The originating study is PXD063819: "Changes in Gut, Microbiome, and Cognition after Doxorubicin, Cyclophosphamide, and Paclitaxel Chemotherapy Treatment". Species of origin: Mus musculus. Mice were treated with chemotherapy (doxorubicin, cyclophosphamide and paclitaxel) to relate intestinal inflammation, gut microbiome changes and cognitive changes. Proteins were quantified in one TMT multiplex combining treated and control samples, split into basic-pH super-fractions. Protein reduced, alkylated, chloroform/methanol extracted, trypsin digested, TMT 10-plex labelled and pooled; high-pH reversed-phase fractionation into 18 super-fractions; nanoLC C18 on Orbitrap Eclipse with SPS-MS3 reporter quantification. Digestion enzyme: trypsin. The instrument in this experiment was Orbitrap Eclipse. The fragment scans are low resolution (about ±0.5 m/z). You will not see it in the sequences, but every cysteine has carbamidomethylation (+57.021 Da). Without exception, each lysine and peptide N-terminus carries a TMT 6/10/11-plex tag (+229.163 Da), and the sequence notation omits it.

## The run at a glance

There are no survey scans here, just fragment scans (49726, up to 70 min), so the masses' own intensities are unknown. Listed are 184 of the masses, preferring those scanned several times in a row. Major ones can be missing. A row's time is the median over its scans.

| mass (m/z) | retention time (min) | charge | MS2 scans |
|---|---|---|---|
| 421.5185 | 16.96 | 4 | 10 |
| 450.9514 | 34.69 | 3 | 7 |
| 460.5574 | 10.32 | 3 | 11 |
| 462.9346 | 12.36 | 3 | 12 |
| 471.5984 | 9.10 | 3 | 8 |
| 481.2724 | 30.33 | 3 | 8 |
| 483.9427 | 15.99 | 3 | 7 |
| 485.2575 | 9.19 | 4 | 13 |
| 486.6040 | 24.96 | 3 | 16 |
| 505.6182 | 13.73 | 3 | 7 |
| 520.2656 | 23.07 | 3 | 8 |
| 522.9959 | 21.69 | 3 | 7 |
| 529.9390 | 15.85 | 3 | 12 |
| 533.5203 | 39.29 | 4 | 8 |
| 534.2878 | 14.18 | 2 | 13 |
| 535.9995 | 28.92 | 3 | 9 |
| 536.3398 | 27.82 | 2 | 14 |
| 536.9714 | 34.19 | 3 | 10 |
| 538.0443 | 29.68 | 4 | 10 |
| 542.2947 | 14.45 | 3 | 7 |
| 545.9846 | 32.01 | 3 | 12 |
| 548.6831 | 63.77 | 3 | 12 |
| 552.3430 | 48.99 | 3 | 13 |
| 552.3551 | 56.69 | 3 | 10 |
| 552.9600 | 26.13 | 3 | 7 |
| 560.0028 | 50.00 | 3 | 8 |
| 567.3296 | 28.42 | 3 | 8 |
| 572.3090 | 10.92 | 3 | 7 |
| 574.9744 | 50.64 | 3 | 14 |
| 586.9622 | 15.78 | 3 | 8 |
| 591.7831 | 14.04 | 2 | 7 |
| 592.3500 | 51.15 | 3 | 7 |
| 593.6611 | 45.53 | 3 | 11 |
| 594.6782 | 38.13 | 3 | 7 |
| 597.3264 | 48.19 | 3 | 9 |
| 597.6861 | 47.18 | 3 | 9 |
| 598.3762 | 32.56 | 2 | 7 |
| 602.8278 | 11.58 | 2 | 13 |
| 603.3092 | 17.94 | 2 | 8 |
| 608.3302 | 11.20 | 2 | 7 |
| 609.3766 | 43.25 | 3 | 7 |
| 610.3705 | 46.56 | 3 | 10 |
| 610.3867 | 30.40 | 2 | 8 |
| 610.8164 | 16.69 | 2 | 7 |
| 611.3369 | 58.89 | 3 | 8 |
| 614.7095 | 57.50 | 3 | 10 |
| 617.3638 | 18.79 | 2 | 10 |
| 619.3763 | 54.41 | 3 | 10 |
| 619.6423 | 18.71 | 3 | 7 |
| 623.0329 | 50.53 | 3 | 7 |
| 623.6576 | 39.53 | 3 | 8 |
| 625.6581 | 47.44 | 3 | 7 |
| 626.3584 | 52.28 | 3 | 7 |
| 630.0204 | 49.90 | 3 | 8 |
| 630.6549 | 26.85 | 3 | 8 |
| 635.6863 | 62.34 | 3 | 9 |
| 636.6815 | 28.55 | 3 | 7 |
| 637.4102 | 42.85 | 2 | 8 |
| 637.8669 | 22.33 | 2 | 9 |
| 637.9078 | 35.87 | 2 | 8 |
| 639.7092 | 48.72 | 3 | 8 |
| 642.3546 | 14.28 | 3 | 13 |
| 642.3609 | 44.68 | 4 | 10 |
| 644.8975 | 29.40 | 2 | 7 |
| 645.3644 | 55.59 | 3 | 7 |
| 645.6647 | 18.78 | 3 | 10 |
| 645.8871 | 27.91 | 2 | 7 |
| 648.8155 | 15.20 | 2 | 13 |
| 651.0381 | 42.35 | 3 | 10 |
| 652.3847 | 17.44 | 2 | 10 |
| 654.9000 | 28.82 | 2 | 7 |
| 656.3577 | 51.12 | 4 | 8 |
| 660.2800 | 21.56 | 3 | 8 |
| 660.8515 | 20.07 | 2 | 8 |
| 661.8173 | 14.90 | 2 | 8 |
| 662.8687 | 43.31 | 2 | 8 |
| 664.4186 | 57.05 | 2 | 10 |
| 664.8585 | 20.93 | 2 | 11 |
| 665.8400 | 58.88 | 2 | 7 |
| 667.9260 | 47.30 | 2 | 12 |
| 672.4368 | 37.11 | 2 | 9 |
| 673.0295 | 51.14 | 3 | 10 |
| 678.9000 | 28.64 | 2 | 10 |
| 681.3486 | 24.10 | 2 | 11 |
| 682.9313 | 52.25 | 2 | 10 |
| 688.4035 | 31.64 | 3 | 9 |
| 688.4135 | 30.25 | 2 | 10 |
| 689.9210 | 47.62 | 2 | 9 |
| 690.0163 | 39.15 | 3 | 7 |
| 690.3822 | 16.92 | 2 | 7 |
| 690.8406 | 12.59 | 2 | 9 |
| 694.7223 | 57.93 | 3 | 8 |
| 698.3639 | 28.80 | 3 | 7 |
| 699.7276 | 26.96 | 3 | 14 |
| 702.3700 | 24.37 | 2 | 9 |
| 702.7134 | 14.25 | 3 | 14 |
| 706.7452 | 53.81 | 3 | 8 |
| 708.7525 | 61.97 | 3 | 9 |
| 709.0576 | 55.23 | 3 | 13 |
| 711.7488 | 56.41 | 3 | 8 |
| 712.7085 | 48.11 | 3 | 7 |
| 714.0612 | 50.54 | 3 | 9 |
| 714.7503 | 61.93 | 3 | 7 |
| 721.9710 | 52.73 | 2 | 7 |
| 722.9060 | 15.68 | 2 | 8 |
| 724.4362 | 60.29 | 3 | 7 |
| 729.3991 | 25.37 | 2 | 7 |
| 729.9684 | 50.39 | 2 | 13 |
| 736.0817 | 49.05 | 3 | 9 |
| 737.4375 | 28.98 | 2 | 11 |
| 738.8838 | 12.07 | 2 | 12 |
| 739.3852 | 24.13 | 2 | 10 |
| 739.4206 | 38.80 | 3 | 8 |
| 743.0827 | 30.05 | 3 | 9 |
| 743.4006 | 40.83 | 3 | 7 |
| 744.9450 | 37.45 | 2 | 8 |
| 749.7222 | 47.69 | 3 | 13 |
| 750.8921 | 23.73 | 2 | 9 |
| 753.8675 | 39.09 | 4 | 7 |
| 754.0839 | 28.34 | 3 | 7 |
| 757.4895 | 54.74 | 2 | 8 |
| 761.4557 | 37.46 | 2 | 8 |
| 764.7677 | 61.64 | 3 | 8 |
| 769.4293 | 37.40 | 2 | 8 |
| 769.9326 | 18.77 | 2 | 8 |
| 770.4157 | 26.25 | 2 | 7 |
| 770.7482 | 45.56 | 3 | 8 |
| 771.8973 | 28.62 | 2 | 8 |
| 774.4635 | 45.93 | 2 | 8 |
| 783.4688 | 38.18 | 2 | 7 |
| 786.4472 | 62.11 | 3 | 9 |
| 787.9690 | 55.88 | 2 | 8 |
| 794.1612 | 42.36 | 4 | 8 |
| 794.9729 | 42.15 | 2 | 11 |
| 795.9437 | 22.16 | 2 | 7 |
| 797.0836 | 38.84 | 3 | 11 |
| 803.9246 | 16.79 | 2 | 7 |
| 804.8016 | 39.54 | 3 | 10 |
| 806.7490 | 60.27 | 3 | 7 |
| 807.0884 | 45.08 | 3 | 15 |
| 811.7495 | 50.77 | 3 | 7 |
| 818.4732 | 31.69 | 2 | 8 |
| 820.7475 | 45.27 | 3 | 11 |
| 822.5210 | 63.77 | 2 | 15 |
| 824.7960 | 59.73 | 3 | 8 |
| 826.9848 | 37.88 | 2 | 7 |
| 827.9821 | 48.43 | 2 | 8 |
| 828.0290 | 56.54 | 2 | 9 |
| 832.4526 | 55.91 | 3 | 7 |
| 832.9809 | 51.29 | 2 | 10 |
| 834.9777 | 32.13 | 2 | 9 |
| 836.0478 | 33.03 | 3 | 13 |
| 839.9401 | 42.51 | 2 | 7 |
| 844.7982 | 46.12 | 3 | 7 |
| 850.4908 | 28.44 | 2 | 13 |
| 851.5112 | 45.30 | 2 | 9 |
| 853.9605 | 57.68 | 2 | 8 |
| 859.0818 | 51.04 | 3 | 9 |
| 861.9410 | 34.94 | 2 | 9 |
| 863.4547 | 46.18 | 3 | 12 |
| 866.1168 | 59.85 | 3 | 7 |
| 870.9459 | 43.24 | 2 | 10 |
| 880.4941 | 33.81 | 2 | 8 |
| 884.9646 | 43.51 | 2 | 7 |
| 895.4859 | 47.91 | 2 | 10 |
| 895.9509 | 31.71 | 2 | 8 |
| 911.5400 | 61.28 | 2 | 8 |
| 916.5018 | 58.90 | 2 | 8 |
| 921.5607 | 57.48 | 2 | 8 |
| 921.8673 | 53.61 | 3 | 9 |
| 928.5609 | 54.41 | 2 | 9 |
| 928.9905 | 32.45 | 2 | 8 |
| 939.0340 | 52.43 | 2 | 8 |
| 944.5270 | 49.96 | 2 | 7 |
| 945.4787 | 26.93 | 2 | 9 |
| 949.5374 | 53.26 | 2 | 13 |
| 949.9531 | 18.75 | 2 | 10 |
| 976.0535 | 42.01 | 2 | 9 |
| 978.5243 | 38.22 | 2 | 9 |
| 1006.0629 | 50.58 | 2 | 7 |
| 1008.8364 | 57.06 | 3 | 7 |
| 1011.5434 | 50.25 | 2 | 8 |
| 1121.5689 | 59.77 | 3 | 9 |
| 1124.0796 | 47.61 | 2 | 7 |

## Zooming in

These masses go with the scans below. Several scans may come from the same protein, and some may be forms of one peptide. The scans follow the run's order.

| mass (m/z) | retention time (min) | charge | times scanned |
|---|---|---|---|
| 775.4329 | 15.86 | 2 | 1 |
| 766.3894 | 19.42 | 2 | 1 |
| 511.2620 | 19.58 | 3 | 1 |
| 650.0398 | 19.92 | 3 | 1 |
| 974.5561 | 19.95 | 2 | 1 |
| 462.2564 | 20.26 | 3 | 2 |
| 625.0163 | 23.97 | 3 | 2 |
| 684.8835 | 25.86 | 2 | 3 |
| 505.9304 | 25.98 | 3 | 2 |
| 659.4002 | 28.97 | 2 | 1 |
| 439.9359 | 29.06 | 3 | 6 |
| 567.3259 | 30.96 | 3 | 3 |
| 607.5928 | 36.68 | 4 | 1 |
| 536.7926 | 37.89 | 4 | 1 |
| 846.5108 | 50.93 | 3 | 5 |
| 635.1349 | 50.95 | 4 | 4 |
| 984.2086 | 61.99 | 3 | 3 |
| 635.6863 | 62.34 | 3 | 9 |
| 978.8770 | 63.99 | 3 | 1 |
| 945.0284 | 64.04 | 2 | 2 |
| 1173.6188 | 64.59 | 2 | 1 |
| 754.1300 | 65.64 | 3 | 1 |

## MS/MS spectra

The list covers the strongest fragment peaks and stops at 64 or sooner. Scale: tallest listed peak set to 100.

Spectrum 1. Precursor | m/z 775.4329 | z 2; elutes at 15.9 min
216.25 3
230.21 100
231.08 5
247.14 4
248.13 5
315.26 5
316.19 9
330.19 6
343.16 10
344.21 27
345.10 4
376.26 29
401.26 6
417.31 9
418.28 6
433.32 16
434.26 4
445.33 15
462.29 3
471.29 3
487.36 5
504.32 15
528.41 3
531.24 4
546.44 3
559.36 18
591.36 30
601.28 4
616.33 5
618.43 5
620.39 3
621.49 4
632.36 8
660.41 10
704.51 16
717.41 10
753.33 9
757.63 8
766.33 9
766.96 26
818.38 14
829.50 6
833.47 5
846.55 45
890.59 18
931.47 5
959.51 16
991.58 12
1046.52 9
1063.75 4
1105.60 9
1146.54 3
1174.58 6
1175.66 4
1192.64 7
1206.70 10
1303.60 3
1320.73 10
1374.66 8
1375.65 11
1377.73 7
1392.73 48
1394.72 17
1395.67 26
First choice: NTNTGEISQK - 0.99
Source protein: Aminopeptidase N (Anpep, P97449)
Ions assigned: 316.19: a1+, 344.21: b1+, 376.26: y1+, 417.31: a2+, 445.33: b2+, 504.32: y2+, 531.24: a3+, 559.36: b3+, 591.36: y3+, 632.36: a4+, 660.41: b4+, 704.51: y4+, 717.41: b5+, 766.33: prec-H2O++, 829.50: b6-NH3+, 833.47: y5+, 846.55: b6+, 890.59: y6+, 931.47: a7+, 959.51: b7+, 991.58: y7+, 1046.52: b8+, 1105.60: y8+, 1146.54: a9+, 1174.58: b9+, 1175.66: b9+ 13C, 1206.70: y9+

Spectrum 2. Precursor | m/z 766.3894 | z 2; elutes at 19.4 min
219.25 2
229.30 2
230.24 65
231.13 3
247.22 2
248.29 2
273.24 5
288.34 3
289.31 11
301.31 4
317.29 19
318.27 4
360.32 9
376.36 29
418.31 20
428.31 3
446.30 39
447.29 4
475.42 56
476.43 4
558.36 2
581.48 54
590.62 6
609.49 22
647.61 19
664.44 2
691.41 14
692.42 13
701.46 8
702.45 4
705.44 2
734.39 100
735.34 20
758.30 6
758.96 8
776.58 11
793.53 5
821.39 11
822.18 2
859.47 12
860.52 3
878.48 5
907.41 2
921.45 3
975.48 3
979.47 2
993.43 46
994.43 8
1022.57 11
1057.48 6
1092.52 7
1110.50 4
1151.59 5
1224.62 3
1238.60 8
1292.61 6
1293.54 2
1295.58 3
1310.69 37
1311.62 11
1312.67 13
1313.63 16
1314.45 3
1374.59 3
First choice: SEYM[Oxidation]EGDVK - 0.99
Source protein: Aminopeptidase N (Anpep, P97449)
Ions assigned: 289.31: a1+, 317.29: b1+, 376.36: y1+, 418.31: a2+, 428.31: b2-H2O+, 446.30: b2+, 447.29: b2+ 13C, 475.42: y2+, 476.43: y2+ 13C, 581.48: a3+, 609.49: b3+, 647.61: y4+, 776.58: y5+, 1057.48: b7+

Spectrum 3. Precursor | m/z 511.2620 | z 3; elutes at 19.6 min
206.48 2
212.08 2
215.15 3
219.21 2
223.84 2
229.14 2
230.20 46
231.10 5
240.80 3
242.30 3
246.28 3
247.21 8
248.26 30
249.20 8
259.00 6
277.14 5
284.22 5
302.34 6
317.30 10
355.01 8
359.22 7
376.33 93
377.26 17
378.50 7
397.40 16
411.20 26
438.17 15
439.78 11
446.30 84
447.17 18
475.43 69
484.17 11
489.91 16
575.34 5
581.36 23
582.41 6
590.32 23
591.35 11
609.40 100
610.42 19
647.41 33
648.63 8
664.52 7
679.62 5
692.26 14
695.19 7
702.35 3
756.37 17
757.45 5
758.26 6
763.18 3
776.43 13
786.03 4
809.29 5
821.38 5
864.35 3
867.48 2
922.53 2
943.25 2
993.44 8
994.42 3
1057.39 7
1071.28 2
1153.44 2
Same neutral mass as scan 2, in a different charge state and at about the same time. Recurring here: that scan's b1+, b2+, b3+, b7+, y1+, y2+, y4+ and y5+.
First choice: SEYM[Oxidation]EGDVK - 0.99
Source protein: Aminopeptidase N (Anpep, P97449)
Ions assigned: 317.30: b1+, 376.33: y1+, 377.26: y1+ 13C, 446.30: b2+, 447.17: b2+ 13C, 475.43: y2+, 581.36: a3+, 590.32: y3+, 609.40: b3+, 610.42: b3+ 13C, 647.41: y4+, 756.37: b4+, 757.45: b4+ 13C, 776.43: y5+, 867.48: b5-H2O+, 1057.39: b7+

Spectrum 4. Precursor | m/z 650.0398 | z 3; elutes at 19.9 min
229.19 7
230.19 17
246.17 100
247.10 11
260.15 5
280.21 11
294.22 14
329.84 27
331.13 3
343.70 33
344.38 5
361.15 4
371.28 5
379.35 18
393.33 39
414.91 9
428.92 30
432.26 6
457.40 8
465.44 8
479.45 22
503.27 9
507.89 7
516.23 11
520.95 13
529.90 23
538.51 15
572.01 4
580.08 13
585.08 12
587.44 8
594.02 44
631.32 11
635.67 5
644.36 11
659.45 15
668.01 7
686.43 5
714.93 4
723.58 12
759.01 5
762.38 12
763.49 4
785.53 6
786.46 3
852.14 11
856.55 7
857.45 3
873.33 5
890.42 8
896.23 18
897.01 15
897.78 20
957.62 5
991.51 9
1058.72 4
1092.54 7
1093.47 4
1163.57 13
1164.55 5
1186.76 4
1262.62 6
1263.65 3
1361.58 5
First choice: KVVATTQMQAADAR - 0.99
Source protein: Aminopeptidase N (Anpep, P97449)
Ions assigned: 229.19: y2-NH3+, 246.17: y2+, 294.22: b1++, 343.70: b2++, 361.15: y3+, 393.33: b3++, 428.92: b4++, 432.26: y4+, 479.45: b5++, 503.27: y5+, 529.90: b6++, 585.08: b7-H2O++, 587.44: b1+, 594.02: b7++, 631.32: y6+, 644.36: prec-H2O+++, 659.45: b8++, 686.43: b2+, 723.58: b9++, 759.01: b10++, 762.38: y7+, 763.49: y7+ 13C, 852.14: b12++, 856.55: b4+, 857.45: b4+ 13C, 890.42: y8+, 957.62: b5+, 991.51: y9+, 1058.72: b6+, 1092.54: y10+, 1093.47: y10+ 13C, 1163.57: y11+, 1164.55: y11+ 13C, 1186.76: b7+, 1262.62: y12+, 1263.65: y12+ 13C, 1361.58: y13+

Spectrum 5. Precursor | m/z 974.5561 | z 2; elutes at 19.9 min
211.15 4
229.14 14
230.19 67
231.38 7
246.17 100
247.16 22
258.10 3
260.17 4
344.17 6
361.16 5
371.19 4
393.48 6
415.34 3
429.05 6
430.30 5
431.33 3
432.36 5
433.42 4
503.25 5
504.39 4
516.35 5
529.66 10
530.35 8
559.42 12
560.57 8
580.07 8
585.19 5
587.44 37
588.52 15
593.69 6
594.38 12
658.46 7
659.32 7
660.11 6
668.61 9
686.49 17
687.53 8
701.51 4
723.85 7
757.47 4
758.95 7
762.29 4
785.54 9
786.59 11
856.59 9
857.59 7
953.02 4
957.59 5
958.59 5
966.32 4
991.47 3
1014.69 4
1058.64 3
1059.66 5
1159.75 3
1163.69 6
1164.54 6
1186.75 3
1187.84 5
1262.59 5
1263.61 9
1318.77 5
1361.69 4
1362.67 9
Same neutral mass as scan 4, at another charge and at about the same time. Recurring here: that scan's y2+, y3+, y4+, y5+, y7+, y9+, y12+ and y13+.
First choice: KVVATTQMQAADAR - 0.99
Source protein: Aminopeptidase N (Anpep, P97449)
Ions assigned: 229.14: y2-NH3+, 246.17: y2+, 344.17: y3-NH3+, 361.16: y3+, 432.36: y4+, 503.25: y5+, 559.42: a1+, 587.44: b1+, 588.52: b1+ 13C, 594.38: b7++, 658.46: a2+, 668.61: b2-H2O+, 686.49: b2+, 687.53: b2+ 13C, 757.47: a3+, 762.29: y7+, 785.54: b3+, 856.59: b4+, 957.59: b5+, 991.47: y9+, 1058.64: b6+, 1186.75: b7+, 1262.59: y12+, 1361.69: y13+

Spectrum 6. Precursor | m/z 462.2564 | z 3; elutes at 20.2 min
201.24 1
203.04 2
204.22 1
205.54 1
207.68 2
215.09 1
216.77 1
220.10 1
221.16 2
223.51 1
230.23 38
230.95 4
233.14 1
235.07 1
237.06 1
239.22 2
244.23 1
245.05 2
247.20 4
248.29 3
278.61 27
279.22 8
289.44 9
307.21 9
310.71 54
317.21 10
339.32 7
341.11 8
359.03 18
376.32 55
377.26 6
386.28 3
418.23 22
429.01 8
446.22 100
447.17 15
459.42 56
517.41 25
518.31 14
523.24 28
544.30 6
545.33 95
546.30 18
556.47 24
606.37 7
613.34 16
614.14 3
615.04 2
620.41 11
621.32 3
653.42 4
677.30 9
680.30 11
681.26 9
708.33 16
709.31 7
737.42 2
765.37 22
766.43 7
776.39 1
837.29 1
First choice: SEVYGPM[Oxidation]K - 0.99
Source protein: Aminopeptidase N (Anpep, P97449)
Ions assigned: 310.71: y3++, 317.21: b1+, 339.32: y4++, 376.32: y1+, 377.26: y1+ 13C, 418.23: a2+, 446.22: b2+, 447.17: b2+ 13C, 523.24: y2+, 545.33: b3+, 546.30: b3+ 13C, 620.41: y3+, 621.32: y3+ 13C, 677.30: y4+, 708.33: b4+, 709.31: b4+ 13C, 765.37: b5+, 766.43: b5+ 13C

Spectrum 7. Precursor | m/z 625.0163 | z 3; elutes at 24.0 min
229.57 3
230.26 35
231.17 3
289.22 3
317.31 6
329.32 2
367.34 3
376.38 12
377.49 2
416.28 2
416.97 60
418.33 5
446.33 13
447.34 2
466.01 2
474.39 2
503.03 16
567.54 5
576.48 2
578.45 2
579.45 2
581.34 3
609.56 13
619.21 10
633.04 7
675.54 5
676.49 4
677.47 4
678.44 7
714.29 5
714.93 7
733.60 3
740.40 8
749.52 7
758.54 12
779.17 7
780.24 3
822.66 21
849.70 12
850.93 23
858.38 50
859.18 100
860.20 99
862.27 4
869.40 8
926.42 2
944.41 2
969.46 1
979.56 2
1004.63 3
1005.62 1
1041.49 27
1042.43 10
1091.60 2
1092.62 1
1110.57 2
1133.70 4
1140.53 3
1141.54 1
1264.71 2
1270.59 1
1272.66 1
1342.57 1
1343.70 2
Relative to scan 2, this peptide measures about 341.26 Da heavier. The peaks in common include scan 2's b1+, b2+, b3+ and y1+.
First choice: SEYMEGDVKK - 0.99
Source protein: Aminopeptidase N (Anpep, P97449)
Ions assigned: 289.22: a1+, 317.31: b1+, 367.34: y2++, 376.38: y1+, 377.49: y1+ 13C, 416.97: y3++, 418.33: a2+, 446.33: b2+, 447.34: b2+ 13C, 503.03: y5++, 567.54: y6++, 581.34: a3+, 609.56: b3+, 619.21: prec-H2O+++, 633.04: y7++, 733.60: y2+, 740.40: b4+, 749.52: b9++, 779.17: y9++, 869.40: b5+, 926.42: b6+, 1004.63: y5+, 1005.62: y5+ 13C, 1041.49: b7+, 1042.43: b7+ 13C, 1133.70: y6+, 1140.53: b8+, 1141.54: b8+ 13C

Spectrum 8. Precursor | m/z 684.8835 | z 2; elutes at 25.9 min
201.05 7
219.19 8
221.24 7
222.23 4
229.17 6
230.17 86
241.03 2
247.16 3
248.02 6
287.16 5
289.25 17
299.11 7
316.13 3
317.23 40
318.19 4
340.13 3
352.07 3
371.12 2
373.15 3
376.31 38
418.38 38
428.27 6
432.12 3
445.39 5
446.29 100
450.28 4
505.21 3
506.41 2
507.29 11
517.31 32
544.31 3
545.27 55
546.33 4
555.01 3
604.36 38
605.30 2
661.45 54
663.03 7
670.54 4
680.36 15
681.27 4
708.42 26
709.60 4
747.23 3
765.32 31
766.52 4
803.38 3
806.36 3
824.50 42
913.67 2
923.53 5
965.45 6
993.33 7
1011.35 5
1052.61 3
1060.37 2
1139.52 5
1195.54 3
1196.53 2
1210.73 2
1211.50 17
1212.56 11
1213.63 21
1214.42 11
Compared with scan 6, the neutral mass is about 15.99 Da lighter. The peaks in common include scan 6's b1+, b2+, b3+, b4+, b5+ and y1+. Shifted by that mass: scan 6's y2+ to 507.29, y3+ to 604.36, y4+ to 661.45.
First choice: SEVYGPMK - 0.99
Source protein: Aminopeptidase N (Anpep, P97449)
Ions assigned: 289.25: a1+, 317.23: b1+, 376.31: y1+, 418.38: a2+, 428.27: b2-H2O+, 446.29: b2+, 507.29: y2+, 517.31: a3+, 545.27: b3+, 546.33: b3+ 13C, 604.36: y3+, 605.30: y3+ 13C, 661.45: y4+, 680.36: a4+, 708.42: b4+, 709.60: b4+ 13C, 765.32: b5+, 824.50: y5+, 923.53: y6+, 1052.61: y7+

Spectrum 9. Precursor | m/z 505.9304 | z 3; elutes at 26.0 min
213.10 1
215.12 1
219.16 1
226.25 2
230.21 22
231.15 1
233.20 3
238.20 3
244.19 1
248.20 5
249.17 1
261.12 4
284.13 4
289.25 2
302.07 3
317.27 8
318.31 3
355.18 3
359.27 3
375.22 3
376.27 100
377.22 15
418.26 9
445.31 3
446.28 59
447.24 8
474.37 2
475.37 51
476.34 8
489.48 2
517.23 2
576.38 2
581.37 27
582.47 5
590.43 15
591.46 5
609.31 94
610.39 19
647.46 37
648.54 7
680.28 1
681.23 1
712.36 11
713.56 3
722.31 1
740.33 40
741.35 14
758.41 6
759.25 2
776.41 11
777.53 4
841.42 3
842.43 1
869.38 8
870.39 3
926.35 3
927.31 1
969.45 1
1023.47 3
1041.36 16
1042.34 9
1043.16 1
Relative to scan 3, this peptide measures about 15.99 Da lighter. Shared peaks include scan 3's b1+, b2+, b3+, y1+, y2+, y3+, y4+ and y5+. Shifted by that mass: scan 3's b4+ to 740.33, b7+ to 1041.36.
First choice: SEYMEGDVK - 0.99
Source protein: Aminopeptidase N (Anpep, P97449)
Ions assigned: 238.20: y2++, 317.27: b1+, 359.27: y1-NH3+, 376.27: y1+, 377.22: y1+ 13C, 418.26: a2+, 445.31: y6-H2O++, 446.28: b2+, 447.24: b2+ 13C, 475.37: y2+, 476.34: y2+ 13C, 581.37: a3+, 590.43: y3+, 591.46: y3+ 13C, 609.31: b3+, 610.39: b3+ 13C, 647.46: y4+, 648.54: y4+ 13C, 712.36: a4+, 740.33: b4+, 741.35: b4+ 13C, 758.41: y5-H2O+, 759.25: y5-H2O+ 13C, 776.41: y5+, 777.53: y5+ 13C, 869.38: b5+, 870.39: b5+ 13C, 926.35: b6+, 927.31: b6+ 13C, 1023.47: b7-H2O+, 1041.36: b7+, 1042.34: b7+ 13C

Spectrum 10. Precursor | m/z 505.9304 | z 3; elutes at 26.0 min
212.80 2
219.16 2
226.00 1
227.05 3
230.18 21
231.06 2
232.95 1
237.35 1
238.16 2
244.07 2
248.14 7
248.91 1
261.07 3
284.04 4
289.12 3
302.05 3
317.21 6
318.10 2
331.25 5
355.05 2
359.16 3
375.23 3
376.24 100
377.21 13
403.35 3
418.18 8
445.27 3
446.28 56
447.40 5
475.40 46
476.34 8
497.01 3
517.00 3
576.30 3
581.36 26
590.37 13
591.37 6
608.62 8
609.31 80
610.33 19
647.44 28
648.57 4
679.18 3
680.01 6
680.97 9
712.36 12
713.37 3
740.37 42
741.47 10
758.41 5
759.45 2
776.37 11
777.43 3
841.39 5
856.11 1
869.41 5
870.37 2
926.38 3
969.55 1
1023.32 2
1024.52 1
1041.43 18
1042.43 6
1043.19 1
Same precursor as scan 9 and at about the same time. The peaks in common include scan 9's b5+, b6+, b7+, y1+, y2+, y3+, y4+ and y5+.
First choice: SEYMEGDVK - 0.99
Source protein: Aminopeptidase N (Anpep, P97449)
Ions assigned: 289.12: a1+, 317.21: b1+, 376.24: y1+, 377.21: y1+ 13C, 418.18: a2+, 445.27: y6-H2O++, 446.28: b2+, 447.40: b2+ 13C, 475.40: y2+, 476.34: y2+ 13C, 581.36: a3+, 590.37: y3+, 609.31: b3+, 610.33: b3+ 13C, 647.44: y4+, 648.57: y4+ 13C, 712.36: a4+, 740.37: b4+, 741.47: b4+ 13C, 758.41: y5-H2O+, 759.45: y5-H2O+ 13C, 776.37: y5+, 777.43: y5+ 13C, 869.41: b5+, 870.37: b5+ 13C, 926.38: b6+, 1041.43: b7+, 1042.43: b7+ 13C

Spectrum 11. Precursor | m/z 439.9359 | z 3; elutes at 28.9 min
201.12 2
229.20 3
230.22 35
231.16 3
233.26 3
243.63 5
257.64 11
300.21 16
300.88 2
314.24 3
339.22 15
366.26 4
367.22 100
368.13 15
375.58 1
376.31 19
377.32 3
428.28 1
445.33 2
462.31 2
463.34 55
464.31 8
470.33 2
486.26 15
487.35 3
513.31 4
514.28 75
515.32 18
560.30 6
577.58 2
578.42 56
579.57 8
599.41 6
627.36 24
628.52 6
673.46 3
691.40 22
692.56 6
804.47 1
First choice: HFLLDSK - 0.99
Source protein: Aminopeptidase N (Anpep, P97449)
Ions assigned: 257.64: b2++, 314.24: b3++, 339.22: a1+, 367.22: b1+, 368.13: b1+ 13C, 376.31: y1+, 377.32: y1+ 13C, 463.34: y2+, 464.31: y2+ 13C, 486.26: a2+, 514.28: b2+, 515.32: b2+ 13C, 560.30: y3-H2O+, 578.42: y3+, 579.57: y3+ 13C, 599.41: a3+, 627.36: b3+, 628.52: b3+ 13C, 673.46: y4-H2O+, 691.40: y4+, 692.56: y4+ 13C, 804.47: y5+

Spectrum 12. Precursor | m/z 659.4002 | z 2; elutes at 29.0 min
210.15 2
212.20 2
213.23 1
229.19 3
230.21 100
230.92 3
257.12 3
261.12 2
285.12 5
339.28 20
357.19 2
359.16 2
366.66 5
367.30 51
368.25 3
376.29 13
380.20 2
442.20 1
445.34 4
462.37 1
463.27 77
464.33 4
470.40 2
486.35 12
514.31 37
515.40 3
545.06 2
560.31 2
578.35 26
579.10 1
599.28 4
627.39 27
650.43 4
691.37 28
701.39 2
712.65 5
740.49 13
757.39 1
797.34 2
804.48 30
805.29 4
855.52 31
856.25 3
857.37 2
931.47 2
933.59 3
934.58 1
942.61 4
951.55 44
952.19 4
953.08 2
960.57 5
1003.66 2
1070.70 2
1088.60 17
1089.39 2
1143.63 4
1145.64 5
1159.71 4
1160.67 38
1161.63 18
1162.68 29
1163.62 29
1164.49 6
The same neutral mass as scan 11, in a different charge state and at about the same time. The peaks in common include scan 11's b1+, b2+, b3+, y1+, y2+, y3+, y4+ and y5+.
First choice: HFLLDSK - 0.99
Source protein: Aminopeptidase N (Anpep, P97449)
Ions assigned: 339.28: a1+, 367.30: b1+, 368.25: b1+ 13C, 376.29: y1+, 445.34: y2-H2O+, 463.27: y2+, 464.33: y2+ 13C, 486.35: a2+, 514.31: b2+, 515.40: b2+ 13C, 560.31: y3-H2O+, 578.35: y3+, 627.39: b3+, 650.43: prec-H2O++, 691.37: y4+, 740.49: b4+, 804.48: y5+, 805.29: y5+ 13C, 855.52: b5+, 933.59: y6-H2O+, 942.61: b6+, 951.55: y6+

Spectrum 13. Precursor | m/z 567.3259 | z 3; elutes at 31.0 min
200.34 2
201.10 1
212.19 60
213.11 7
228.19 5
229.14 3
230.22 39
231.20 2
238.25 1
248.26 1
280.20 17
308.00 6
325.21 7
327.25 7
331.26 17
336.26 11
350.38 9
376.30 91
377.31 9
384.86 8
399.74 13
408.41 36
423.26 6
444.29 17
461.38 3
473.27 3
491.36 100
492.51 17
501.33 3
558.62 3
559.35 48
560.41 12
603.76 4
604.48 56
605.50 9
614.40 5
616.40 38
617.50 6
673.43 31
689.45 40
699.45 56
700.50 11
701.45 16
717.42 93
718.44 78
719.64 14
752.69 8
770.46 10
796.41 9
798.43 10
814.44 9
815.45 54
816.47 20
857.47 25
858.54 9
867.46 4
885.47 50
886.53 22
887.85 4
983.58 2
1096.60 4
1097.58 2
First choice: TLDGTPAPNIDK - 0.99
Source protein: Aminopeptidase N (Anpep, P97449)
Ions assigned: 280.20: b3++, 331.26: b1+, 376.30: y1+, 377.31: y1+ 13C, 444.29: b2+, 473.27: y2-H2O+, 491.36: y2+, 559.35: b3+, 560.41: b3+ 13C, 604.48: y3+, 616.40: b4+, 617.50: b4+ 13C, 689.45: a5+, 699.45: b5-H2O+, 700.50: b5-H2O+ 13C, 701.45: y4-NH3+, 717.42: b5+, 718.44: y4+, 796.41: b6-H2O+, 798.43: y5-NH3+, 814.44: b6+, 815.45: y5+, 816.47: y5+ 13C, 867.46: b7-H2O+, 885.47: b7+, 983.58: y7+, 1096.60: b9+, 1097.58: b9+ 13C

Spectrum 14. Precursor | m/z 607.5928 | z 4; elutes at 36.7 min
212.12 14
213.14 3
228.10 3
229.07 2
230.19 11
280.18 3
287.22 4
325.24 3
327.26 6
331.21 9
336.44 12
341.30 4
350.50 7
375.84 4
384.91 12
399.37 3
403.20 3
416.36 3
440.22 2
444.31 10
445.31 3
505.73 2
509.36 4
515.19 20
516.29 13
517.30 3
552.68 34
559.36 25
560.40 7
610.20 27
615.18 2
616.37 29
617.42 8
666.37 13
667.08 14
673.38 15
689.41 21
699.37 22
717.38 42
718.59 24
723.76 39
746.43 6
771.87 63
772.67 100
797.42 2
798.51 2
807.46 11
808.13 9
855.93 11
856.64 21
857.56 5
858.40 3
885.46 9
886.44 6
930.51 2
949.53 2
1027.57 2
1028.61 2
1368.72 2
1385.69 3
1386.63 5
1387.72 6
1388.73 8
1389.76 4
Relative to scan 13, this peptide measures about 727.39 Da heavier. Shared peaks include scan 13's b1+, b2+, b3+, b4+, b5+ and b7+.
First choice: TLDGTPAPNIDKTELVER - 0.99
Source protein: Aminopeptidase N (Anpep, P97449)
Ions assigned: 287.22: y2-NH3+, 331.21: b1+, 403.20: y3+, 416.36: a2+, 444.31: b2+, 445.31: b2+ 13C, 515.19: y11+++, 516.29: y4+, 517.30: y4+ 13C, 552.68: y7++, 559.36: b3+, 560.40: b3+ 13C, 616.37: b4+, 617.42: b4+ 13C, 666.37: y9++, 689.41: a5+, 699.37: b5-H2O+, 717.38: b5+, 723.76: y10++, 746.43: y6+, 771.87: y11++, 798.51: y12-H2O++, 807.46: y12++, 855.93: y13++, 885.46: b7+, 886.44: b7+ 13C

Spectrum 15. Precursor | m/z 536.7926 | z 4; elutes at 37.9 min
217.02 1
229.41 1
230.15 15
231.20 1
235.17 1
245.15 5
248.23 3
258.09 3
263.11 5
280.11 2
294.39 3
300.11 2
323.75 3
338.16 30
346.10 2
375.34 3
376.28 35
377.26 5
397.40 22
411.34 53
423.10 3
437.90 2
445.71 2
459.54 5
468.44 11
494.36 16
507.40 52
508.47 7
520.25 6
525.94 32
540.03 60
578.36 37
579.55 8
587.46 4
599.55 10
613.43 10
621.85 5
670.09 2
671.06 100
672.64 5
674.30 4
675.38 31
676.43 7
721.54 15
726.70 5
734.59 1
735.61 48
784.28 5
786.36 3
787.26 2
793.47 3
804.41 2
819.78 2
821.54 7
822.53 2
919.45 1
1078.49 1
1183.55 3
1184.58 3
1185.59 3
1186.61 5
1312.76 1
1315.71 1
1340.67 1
First choice: KSFPCFDEPAMK - 0.99
Source protein: Aminopeptidase N (Anpep, P97449)
Ions assigned: 294.39: b1++, 338.16: y4++ or b2++, 376.28: y1+, 377.26: y1+ 13C, 411.34: b3++, 507.40: y2+, 508.47: y2+ 13C, 540.03: b5++, 578.36: y3+, 579.55: y3+ 13C, 587.46: b1+, 613.43: b6++, 671.06: b7++, 675.38: y4+, 676.43: y4+ 13C, 735.61: b8++, 786.36: y5-H2O+, 787.26: y5-H2O+ 13C, 793.47: a3+, 821.54: b3+, 822.53: b3+ 13C, 919.45: y6+, 1340.67: b7+

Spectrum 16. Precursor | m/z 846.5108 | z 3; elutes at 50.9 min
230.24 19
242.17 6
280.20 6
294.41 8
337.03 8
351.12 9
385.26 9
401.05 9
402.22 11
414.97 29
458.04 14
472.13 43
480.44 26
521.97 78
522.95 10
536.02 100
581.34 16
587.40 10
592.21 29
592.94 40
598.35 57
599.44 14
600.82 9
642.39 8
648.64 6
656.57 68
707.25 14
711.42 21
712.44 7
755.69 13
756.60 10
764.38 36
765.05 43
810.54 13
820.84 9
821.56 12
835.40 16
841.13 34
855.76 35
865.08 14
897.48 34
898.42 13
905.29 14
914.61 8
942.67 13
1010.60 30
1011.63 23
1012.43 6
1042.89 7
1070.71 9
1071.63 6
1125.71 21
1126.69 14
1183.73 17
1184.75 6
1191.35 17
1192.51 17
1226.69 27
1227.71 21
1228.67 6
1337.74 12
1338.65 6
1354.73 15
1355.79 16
First choice: KLQNQLQTDLSVIPVINR - 0.99
Source protein: Aminopeptidase N (Anpep, P97449)
Ions assigned: 294.41: b1++, 385.26: y3-NH3+, 402.22: y3+, 414.97: b3++, 472.13: b4++, 536.02: b5++, 581.34: y5-NH3+, 587.40: b1+, 598.35: y5+, 599.44: y5+ 13C, 656.57: b7++, 707.25: b8++, 711.42: y6+, 712.44: y6+ 13C, 764.38: b9++, 810.54: y7+, 820.84: b10++, 855.76: y15++, 897.48: y8+, 898.42: y8+ 13C, 942.67: b4+, 1010.60: y9+, 1011.63: y9+ 13C, 1070.71: b5+, 1071.63: b5+ 13C, 1183.73: b6+, 1184.75: b6+ 13C, 1226.69: y11+, 1227.71: y11+ 13C, 1337.74: y12-NH3+, 1338.65: y12-NH3+ 13C, 1354.73: y12+

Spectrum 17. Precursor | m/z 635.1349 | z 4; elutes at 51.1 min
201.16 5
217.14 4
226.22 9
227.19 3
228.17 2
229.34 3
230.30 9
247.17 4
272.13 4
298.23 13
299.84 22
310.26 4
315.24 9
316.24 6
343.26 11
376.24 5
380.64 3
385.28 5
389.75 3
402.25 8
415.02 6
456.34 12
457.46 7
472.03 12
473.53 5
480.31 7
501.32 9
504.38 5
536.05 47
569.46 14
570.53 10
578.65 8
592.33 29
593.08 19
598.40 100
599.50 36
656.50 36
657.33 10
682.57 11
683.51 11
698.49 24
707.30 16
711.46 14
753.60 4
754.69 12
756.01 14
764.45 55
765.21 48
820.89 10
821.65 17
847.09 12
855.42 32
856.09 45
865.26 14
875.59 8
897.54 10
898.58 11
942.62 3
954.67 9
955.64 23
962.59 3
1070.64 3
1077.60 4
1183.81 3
The same neutral mass as scan 16, at another charge and at about the same time. The peaks in common include that scan's b8++, b9++, b10++, y3+, y5+, y6+, y8+ and y15++.
First choice: KLQNQLQTDLSVIPVINR - 0.99
Source protein: Aminopeptidase N (Anpep, P97449)
Ions assigned: 272.13: y2-NH3+, 299.84: y5++, 385.28: y3-NH3+, 402.25: y3+, 415.02: b3++, 472.03: b4++, 501.32: y4+, 536.05: b5++, 592.33: b6++, 598.40: y5+, 599.50: y5+ 13C, 656.50: b7++, 682.57: b2-H2O+, 707.30: b8++, 711.46: y6+, 764.45: b9++, 820.89: b10++, 855.42: y15++, 897.54: y8+, 942.62: b4+, 1070.64: b5+, 1183.81: b6+

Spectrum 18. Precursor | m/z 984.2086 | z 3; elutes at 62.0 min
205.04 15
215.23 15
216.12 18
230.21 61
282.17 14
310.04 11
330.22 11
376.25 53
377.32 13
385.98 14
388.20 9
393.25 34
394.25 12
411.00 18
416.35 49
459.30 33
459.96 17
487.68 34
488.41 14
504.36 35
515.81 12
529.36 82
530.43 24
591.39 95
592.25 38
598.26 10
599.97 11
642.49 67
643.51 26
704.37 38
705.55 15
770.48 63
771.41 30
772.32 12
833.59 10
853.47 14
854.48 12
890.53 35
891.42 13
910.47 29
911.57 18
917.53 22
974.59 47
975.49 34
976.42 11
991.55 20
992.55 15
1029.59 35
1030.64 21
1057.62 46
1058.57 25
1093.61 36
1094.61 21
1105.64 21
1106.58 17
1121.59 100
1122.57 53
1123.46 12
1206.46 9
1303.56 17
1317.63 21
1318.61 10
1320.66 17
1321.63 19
Relative to scan 1, the neutral mass is about 1400.75 Da heavier. Recurring here: scan 1's y1+, y2+, y3+, y4+, y5+, y6+, y7+ and y8+.
First choice: WILQM[Oxidation]GFPVITVNTNTGEISQK - 0.99
Source protein: Aminopeptidase N (Anpep, P97449)
Ions assigned: 376.25: y1+, 377.32: y1+ 13C, 388.20: a1+, 416.35: b1+, 504.36: y2+, 529.36: b2+, 530.43: b2+ 13C, 591.39: y3+, 592.25: y3+ 13C, 642.49: b3+, 643.51: b3+ 13C, 704.37: y4+, 705.55: y4+ 13C, 770.48: b4+, 771.41: b4+ 13C, 833.59: y5+, 890.53: y6+, 891.42: y6+ 13C, 917.53: b5+, 974.59: b6+, 975.49: b6+ 13C, 991.55: y7+, 992.55: y7+ 13C, 1105.64: y8+, 1106.58: y8+ 13C, 1121.59: b7+, 1122.57: b7+ 13C, 1317.63: b9+, 1318.61: b9+ 13C, 1320.66: y10+

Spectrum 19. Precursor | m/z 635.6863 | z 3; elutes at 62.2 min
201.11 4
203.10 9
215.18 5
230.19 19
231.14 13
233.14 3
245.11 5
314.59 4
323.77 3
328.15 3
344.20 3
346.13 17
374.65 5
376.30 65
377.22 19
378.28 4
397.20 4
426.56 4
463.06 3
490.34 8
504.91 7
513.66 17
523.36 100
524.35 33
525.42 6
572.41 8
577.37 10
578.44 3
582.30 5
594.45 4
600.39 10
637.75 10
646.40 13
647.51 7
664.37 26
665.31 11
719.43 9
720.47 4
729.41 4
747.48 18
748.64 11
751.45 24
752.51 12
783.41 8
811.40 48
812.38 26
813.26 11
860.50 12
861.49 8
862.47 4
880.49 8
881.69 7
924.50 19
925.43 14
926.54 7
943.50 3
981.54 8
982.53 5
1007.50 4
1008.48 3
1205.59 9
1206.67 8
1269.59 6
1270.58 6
First choice: M[Oxidation]LSSFLTEDLFK - 0.99
Source protein: Aminopeptidase N (Anpep, P97449)
Ions assigned: 376.30: y1+, 490.34: b2+, 513.66: b7++, 523.36: y2+, 524.35: y2+ 13C, 577.37: b3+, 578.44: b3+ 13C, 646.40: b4-H2O+, 647.51: b4-H2O+ 13C, 664.37: b4+, 665.31: b4+ 13C, 751.45: y4+, 752.51: y4+ 13C, 783.41: a5+, 811.40: b5+, 812.38: b5+ 13C, 880.49: y5+, 924.50: b6+, 925.43: b6+ 13C, 981.54: y6+, 982.53: y6+ 13C, 1269.59: b9+

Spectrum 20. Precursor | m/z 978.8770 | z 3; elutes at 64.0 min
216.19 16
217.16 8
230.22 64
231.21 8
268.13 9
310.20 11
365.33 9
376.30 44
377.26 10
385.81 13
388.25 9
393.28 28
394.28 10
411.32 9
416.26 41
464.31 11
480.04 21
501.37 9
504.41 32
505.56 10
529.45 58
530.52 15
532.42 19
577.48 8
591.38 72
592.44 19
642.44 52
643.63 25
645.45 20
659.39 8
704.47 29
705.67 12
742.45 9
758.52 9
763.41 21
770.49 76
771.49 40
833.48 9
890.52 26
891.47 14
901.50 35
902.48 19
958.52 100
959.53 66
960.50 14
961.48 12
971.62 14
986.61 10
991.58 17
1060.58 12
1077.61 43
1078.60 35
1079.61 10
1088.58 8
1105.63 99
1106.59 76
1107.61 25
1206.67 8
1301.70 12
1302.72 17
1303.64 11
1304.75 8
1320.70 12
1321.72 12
Relative to scan 18, the neutral mass is about 15.99 Da lighter. Recurring here: that scan's y1+, y2+, y3+, y4+, y5+, y6+, y7+ and y10+. Moved by the same mass: that scan's b5+ to 901.50, b6+ to 958.52, b9+ to 1301.70.
First choice: WILQMGFPVITVNTNTGEISQK - 0.99
Source protein: Aminopeptidase N (Anpep, P97449)
Ions assigned: 376.30: y1+, 377.26: y1+ 13C, 388.25: a1+, 416.26: b1+, 501.37: a2+, 504.41: y2+, 505.56: y2+ 13C, 529.45: b2+, 530.52: b2+ 13C, 591.38: y3+, 592.44: y3+ 13C, 642.44: b3+, 643.63: b3+ 13C, 704.47: y4+, 758.52: b11++, 770.49: b4+, 771.49: b4+ 13C, 833.48: y5+, 890.52: y6+, 891.47: y6+ 13C, 901.50: b5+, 902.48: b5+ 13C, 958.52: b6+, 959.53: b6+ 13C, 991.58: y7+, 1077.61: a7+, 1105.63: y8+ or b7+, 1206.67: y9+, 1301.70: b9+, 1302.72: y10-H2O+, 1320.70: y10+, 1321.72: y10+ 13C

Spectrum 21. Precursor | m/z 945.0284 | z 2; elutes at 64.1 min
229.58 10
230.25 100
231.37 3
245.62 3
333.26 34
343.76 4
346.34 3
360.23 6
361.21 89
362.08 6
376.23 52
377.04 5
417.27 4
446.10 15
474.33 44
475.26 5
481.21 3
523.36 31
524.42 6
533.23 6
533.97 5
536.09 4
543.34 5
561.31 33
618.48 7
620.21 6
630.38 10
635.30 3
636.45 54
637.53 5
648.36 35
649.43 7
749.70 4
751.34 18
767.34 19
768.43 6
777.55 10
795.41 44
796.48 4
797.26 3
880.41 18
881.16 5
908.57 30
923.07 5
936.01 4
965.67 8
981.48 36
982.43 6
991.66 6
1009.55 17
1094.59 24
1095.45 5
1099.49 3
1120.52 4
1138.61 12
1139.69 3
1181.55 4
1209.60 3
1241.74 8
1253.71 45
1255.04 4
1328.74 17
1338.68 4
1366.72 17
Against scan 19, this peptide measures about 15.99 Da lighter. Recurring here: that scan's y1+, y2+, y4+, y5+ and y6+. Moved by the same mass: scan 19's b2+ to 474.33, b3+ to 561.31, b4+ to 648.36, b5+ to 795.41, b6+ to 908.57.
First choice: MLSSFLTEDLFK - 0.99
Source protein: Aminopeptidase N (Anpep, P97449)
Ions assigned: 333.26: a1+, 361.21: b1+, 362.08: b1+ 13C, 376.23: y1+, 377.04: y1+ 13C, 474.33: b2+, 475.26: b2+ 13C, 523.36: y2+, 524.42: y2+ 13C, 533.23: a3+, 543.34: b3-H2O+, 561.31: b3+, 618.48: y3-H2O+, 630.38: b4-H2O+, 636.45: y3+, 637.53: y3+ 13C, 648.36: b4+, 649.43: b4+ 13C, 751.34: y4+, 767.34: a5+, 777.55: b5-H2O+, 795.41: b5+, 796.48: b5+ 13C, 880.41: y5+, 908.57: b6+, 936.01: prec-H2O++, 981.48: y6+, 982.43: y6+ 13C, 991.66: b7-H2O+, 1009.55: b7+, 1094.59: y7+, 1095.45: y7+ 13C, 1120.52: b8-H2O+, 1138.61: b8+, 1139.69: b8+ 13C, 1241.74: y8+, 1253.71: b9+, 1328.74: y9+, 1338.68: a10+, 1366.72: b10+

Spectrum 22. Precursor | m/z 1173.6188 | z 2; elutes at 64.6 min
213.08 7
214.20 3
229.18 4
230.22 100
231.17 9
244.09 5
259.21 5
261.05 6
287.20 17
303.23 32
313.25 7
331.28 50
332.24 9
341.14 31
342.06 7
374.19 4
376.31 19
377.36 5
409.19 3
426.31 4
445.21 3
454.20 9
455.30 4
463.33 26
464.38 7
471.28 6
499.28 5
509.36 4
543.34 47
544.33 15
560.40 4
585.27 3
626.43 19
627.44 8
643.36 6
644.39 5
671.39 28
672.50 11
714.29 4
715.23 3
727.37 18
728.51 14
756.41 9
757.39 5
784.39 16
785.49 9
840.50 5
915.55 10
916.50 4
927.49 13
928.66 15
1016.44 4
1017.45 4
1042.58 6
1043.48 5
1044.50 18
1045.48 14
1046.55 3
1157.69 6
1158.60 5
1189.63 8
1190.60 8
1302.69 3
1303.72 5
First choice: TPDQIMELFDSITYSK - 0.99
Source protein: Aminopeptidase N (Anpep, P97449)
Ions assigned: 303.23: a1+, 331.28: b1+, 376.31: y1+, 377.36: y1+ 13C, 463.33: y2+, 464.38: y2+ 13C, 543.34: b3+, 544.33: b3+ 13C, 626.43: y3+, 627.44: y3+ 13C, 643.36: a4+, 671.39: b4+, 672.50: b4+ 13C, 727.37: y4+, 756.41: a5+, 784.39: b5+, 785.49: b5+ 13C, 840.50: y5+, 915.55: b6+, 916.50: b6+ 13C, 927.49: y6+, 1042.58: y7+, 1044.50: b7+, 1045.48: b7+ 13C, 1157.69: b8+, 1189.63: y8+, 1302.69: y9+

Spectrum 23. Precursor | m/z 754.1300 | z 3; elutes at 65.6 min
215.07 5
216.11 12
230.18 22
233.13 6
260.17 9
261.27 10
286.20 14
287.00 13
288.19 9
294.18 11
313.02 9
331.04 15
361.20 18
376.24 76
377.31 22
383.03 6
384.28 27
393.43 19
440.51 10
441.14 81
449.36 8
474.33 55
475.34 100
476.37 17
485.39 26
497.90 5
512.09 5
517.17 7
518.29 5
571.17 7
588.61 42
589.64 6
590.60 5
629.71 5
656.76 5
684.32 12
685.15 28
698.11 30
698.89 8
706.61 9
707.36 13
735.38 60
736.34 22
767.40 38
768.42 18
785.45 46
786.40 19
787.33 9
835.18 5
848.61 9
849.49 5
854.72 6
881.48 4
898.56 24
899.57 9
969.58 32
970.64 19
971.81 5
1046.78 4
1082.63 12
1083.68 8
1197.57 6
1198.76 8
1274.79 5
First choice: MIPITLALDNTLFLVK - 0.99
Source protein: Aminopeptidase N (Anpep, P97449)
Ions assigned: 361.20: b1+, 376.24: y1+, 377.31: y1+ 13C, 393.43: b5++, 474.33: b2+, 475.34: y2+, 476.37: y2+ 13C, 485.39: b7++, 588.61: y3+, 589.64: y3+ 13C, 684.32: b4+, 698.11: b11-H2O++, 707.36: b11++, 735.38: y4+, 736.34: y4+ 13C, 767.40: b5-H2O+, 768.42: b5-H2O+ 13C, 785.45: b5+, 786.40: b5+ 13C, 848.61: y5+, 849.49: y5+ 13C, 898.56: b6+, 899.57: b6+ 13C, 969.58: b7+, 970.64: b7+ 13C, 1082.63: b8+, 1083.68: b8+ 13C, 1197.57: b9+, 1274.79: y9-NH3+

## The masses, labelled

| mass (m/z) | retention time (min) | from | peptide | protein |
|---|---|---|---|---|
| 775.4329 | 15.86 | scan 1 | NTNTGEISQK | Anpep |
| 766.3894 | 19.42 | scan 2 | SEYM[Oxidation]EGDVK | Anpep |
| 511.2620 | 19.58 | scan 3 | SEYM[Oxidation]EGDVK | Anpep |
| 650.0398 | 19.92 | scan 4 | KVVATTQMQAADAR | Anpep |
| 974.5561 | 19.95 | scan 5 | KVVATTQMQAADAR | Anpep |
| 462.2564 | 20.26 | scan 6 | SEVYGPM[Oxidation]K | Anpep |
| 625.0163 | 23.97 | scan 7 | SEYMEGDVKK | Anpep |
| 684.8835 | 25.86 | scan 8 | SEVYGPMK | Anpep |
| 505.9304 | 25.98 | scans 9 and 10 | SEYMEGDVK | Anpep |
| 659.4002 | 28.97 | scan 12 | HFLLDSK | Anpep |
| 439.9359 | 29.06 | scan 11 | HFLLDSK | Anpep |
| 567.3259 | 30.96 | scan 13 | TLDGTPAPNIDK | Anpep |
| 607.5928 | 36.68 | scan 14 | TLDGTPAPNIDKTELVER | Anpep |
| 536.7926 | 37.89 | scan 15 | KSFPCFDEPAMK | Anpep |
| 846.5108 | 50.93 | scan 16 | KLQNQLQTDLSVIPVINR | Anpep |
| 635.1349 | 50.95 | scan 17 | KLQNQLQTDLSVIPVINR | Anpep |
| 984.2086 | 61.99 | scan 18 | WILQM[Oxidation]GFPVITVNTNTGEISQK | Anpep |
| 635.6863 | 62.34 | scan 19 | M[Oxidation]LSSFLTEDLFK | Anpep |
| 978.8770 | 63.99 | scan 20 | WILQMGFPVITVNTNTGEISQK | Anpep |
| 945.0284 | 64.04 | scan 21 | MLSSFLTEDLFK | Anpep |
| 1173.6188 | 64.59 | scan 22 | TPDQIMELFDSITYSK | Anpep |
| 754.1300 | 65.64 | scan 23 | MIPITLALDNTLFLVK | Anpep |

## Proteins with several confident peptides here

- Scans 1, 2, 3, 4, 5, 6, 7, 8, 9, 10, 11, 12, 13, 14, 15, 16, 17, 18, 19, 20, 21, 22 and 23: 14 peptides of Aminopeptidase N (Anpep, P97449). These scans cover residues 141-158, 196-230, 463-478, 485-496, 543-571, 640-657, 672-687 and 711-718 of its 966 residues.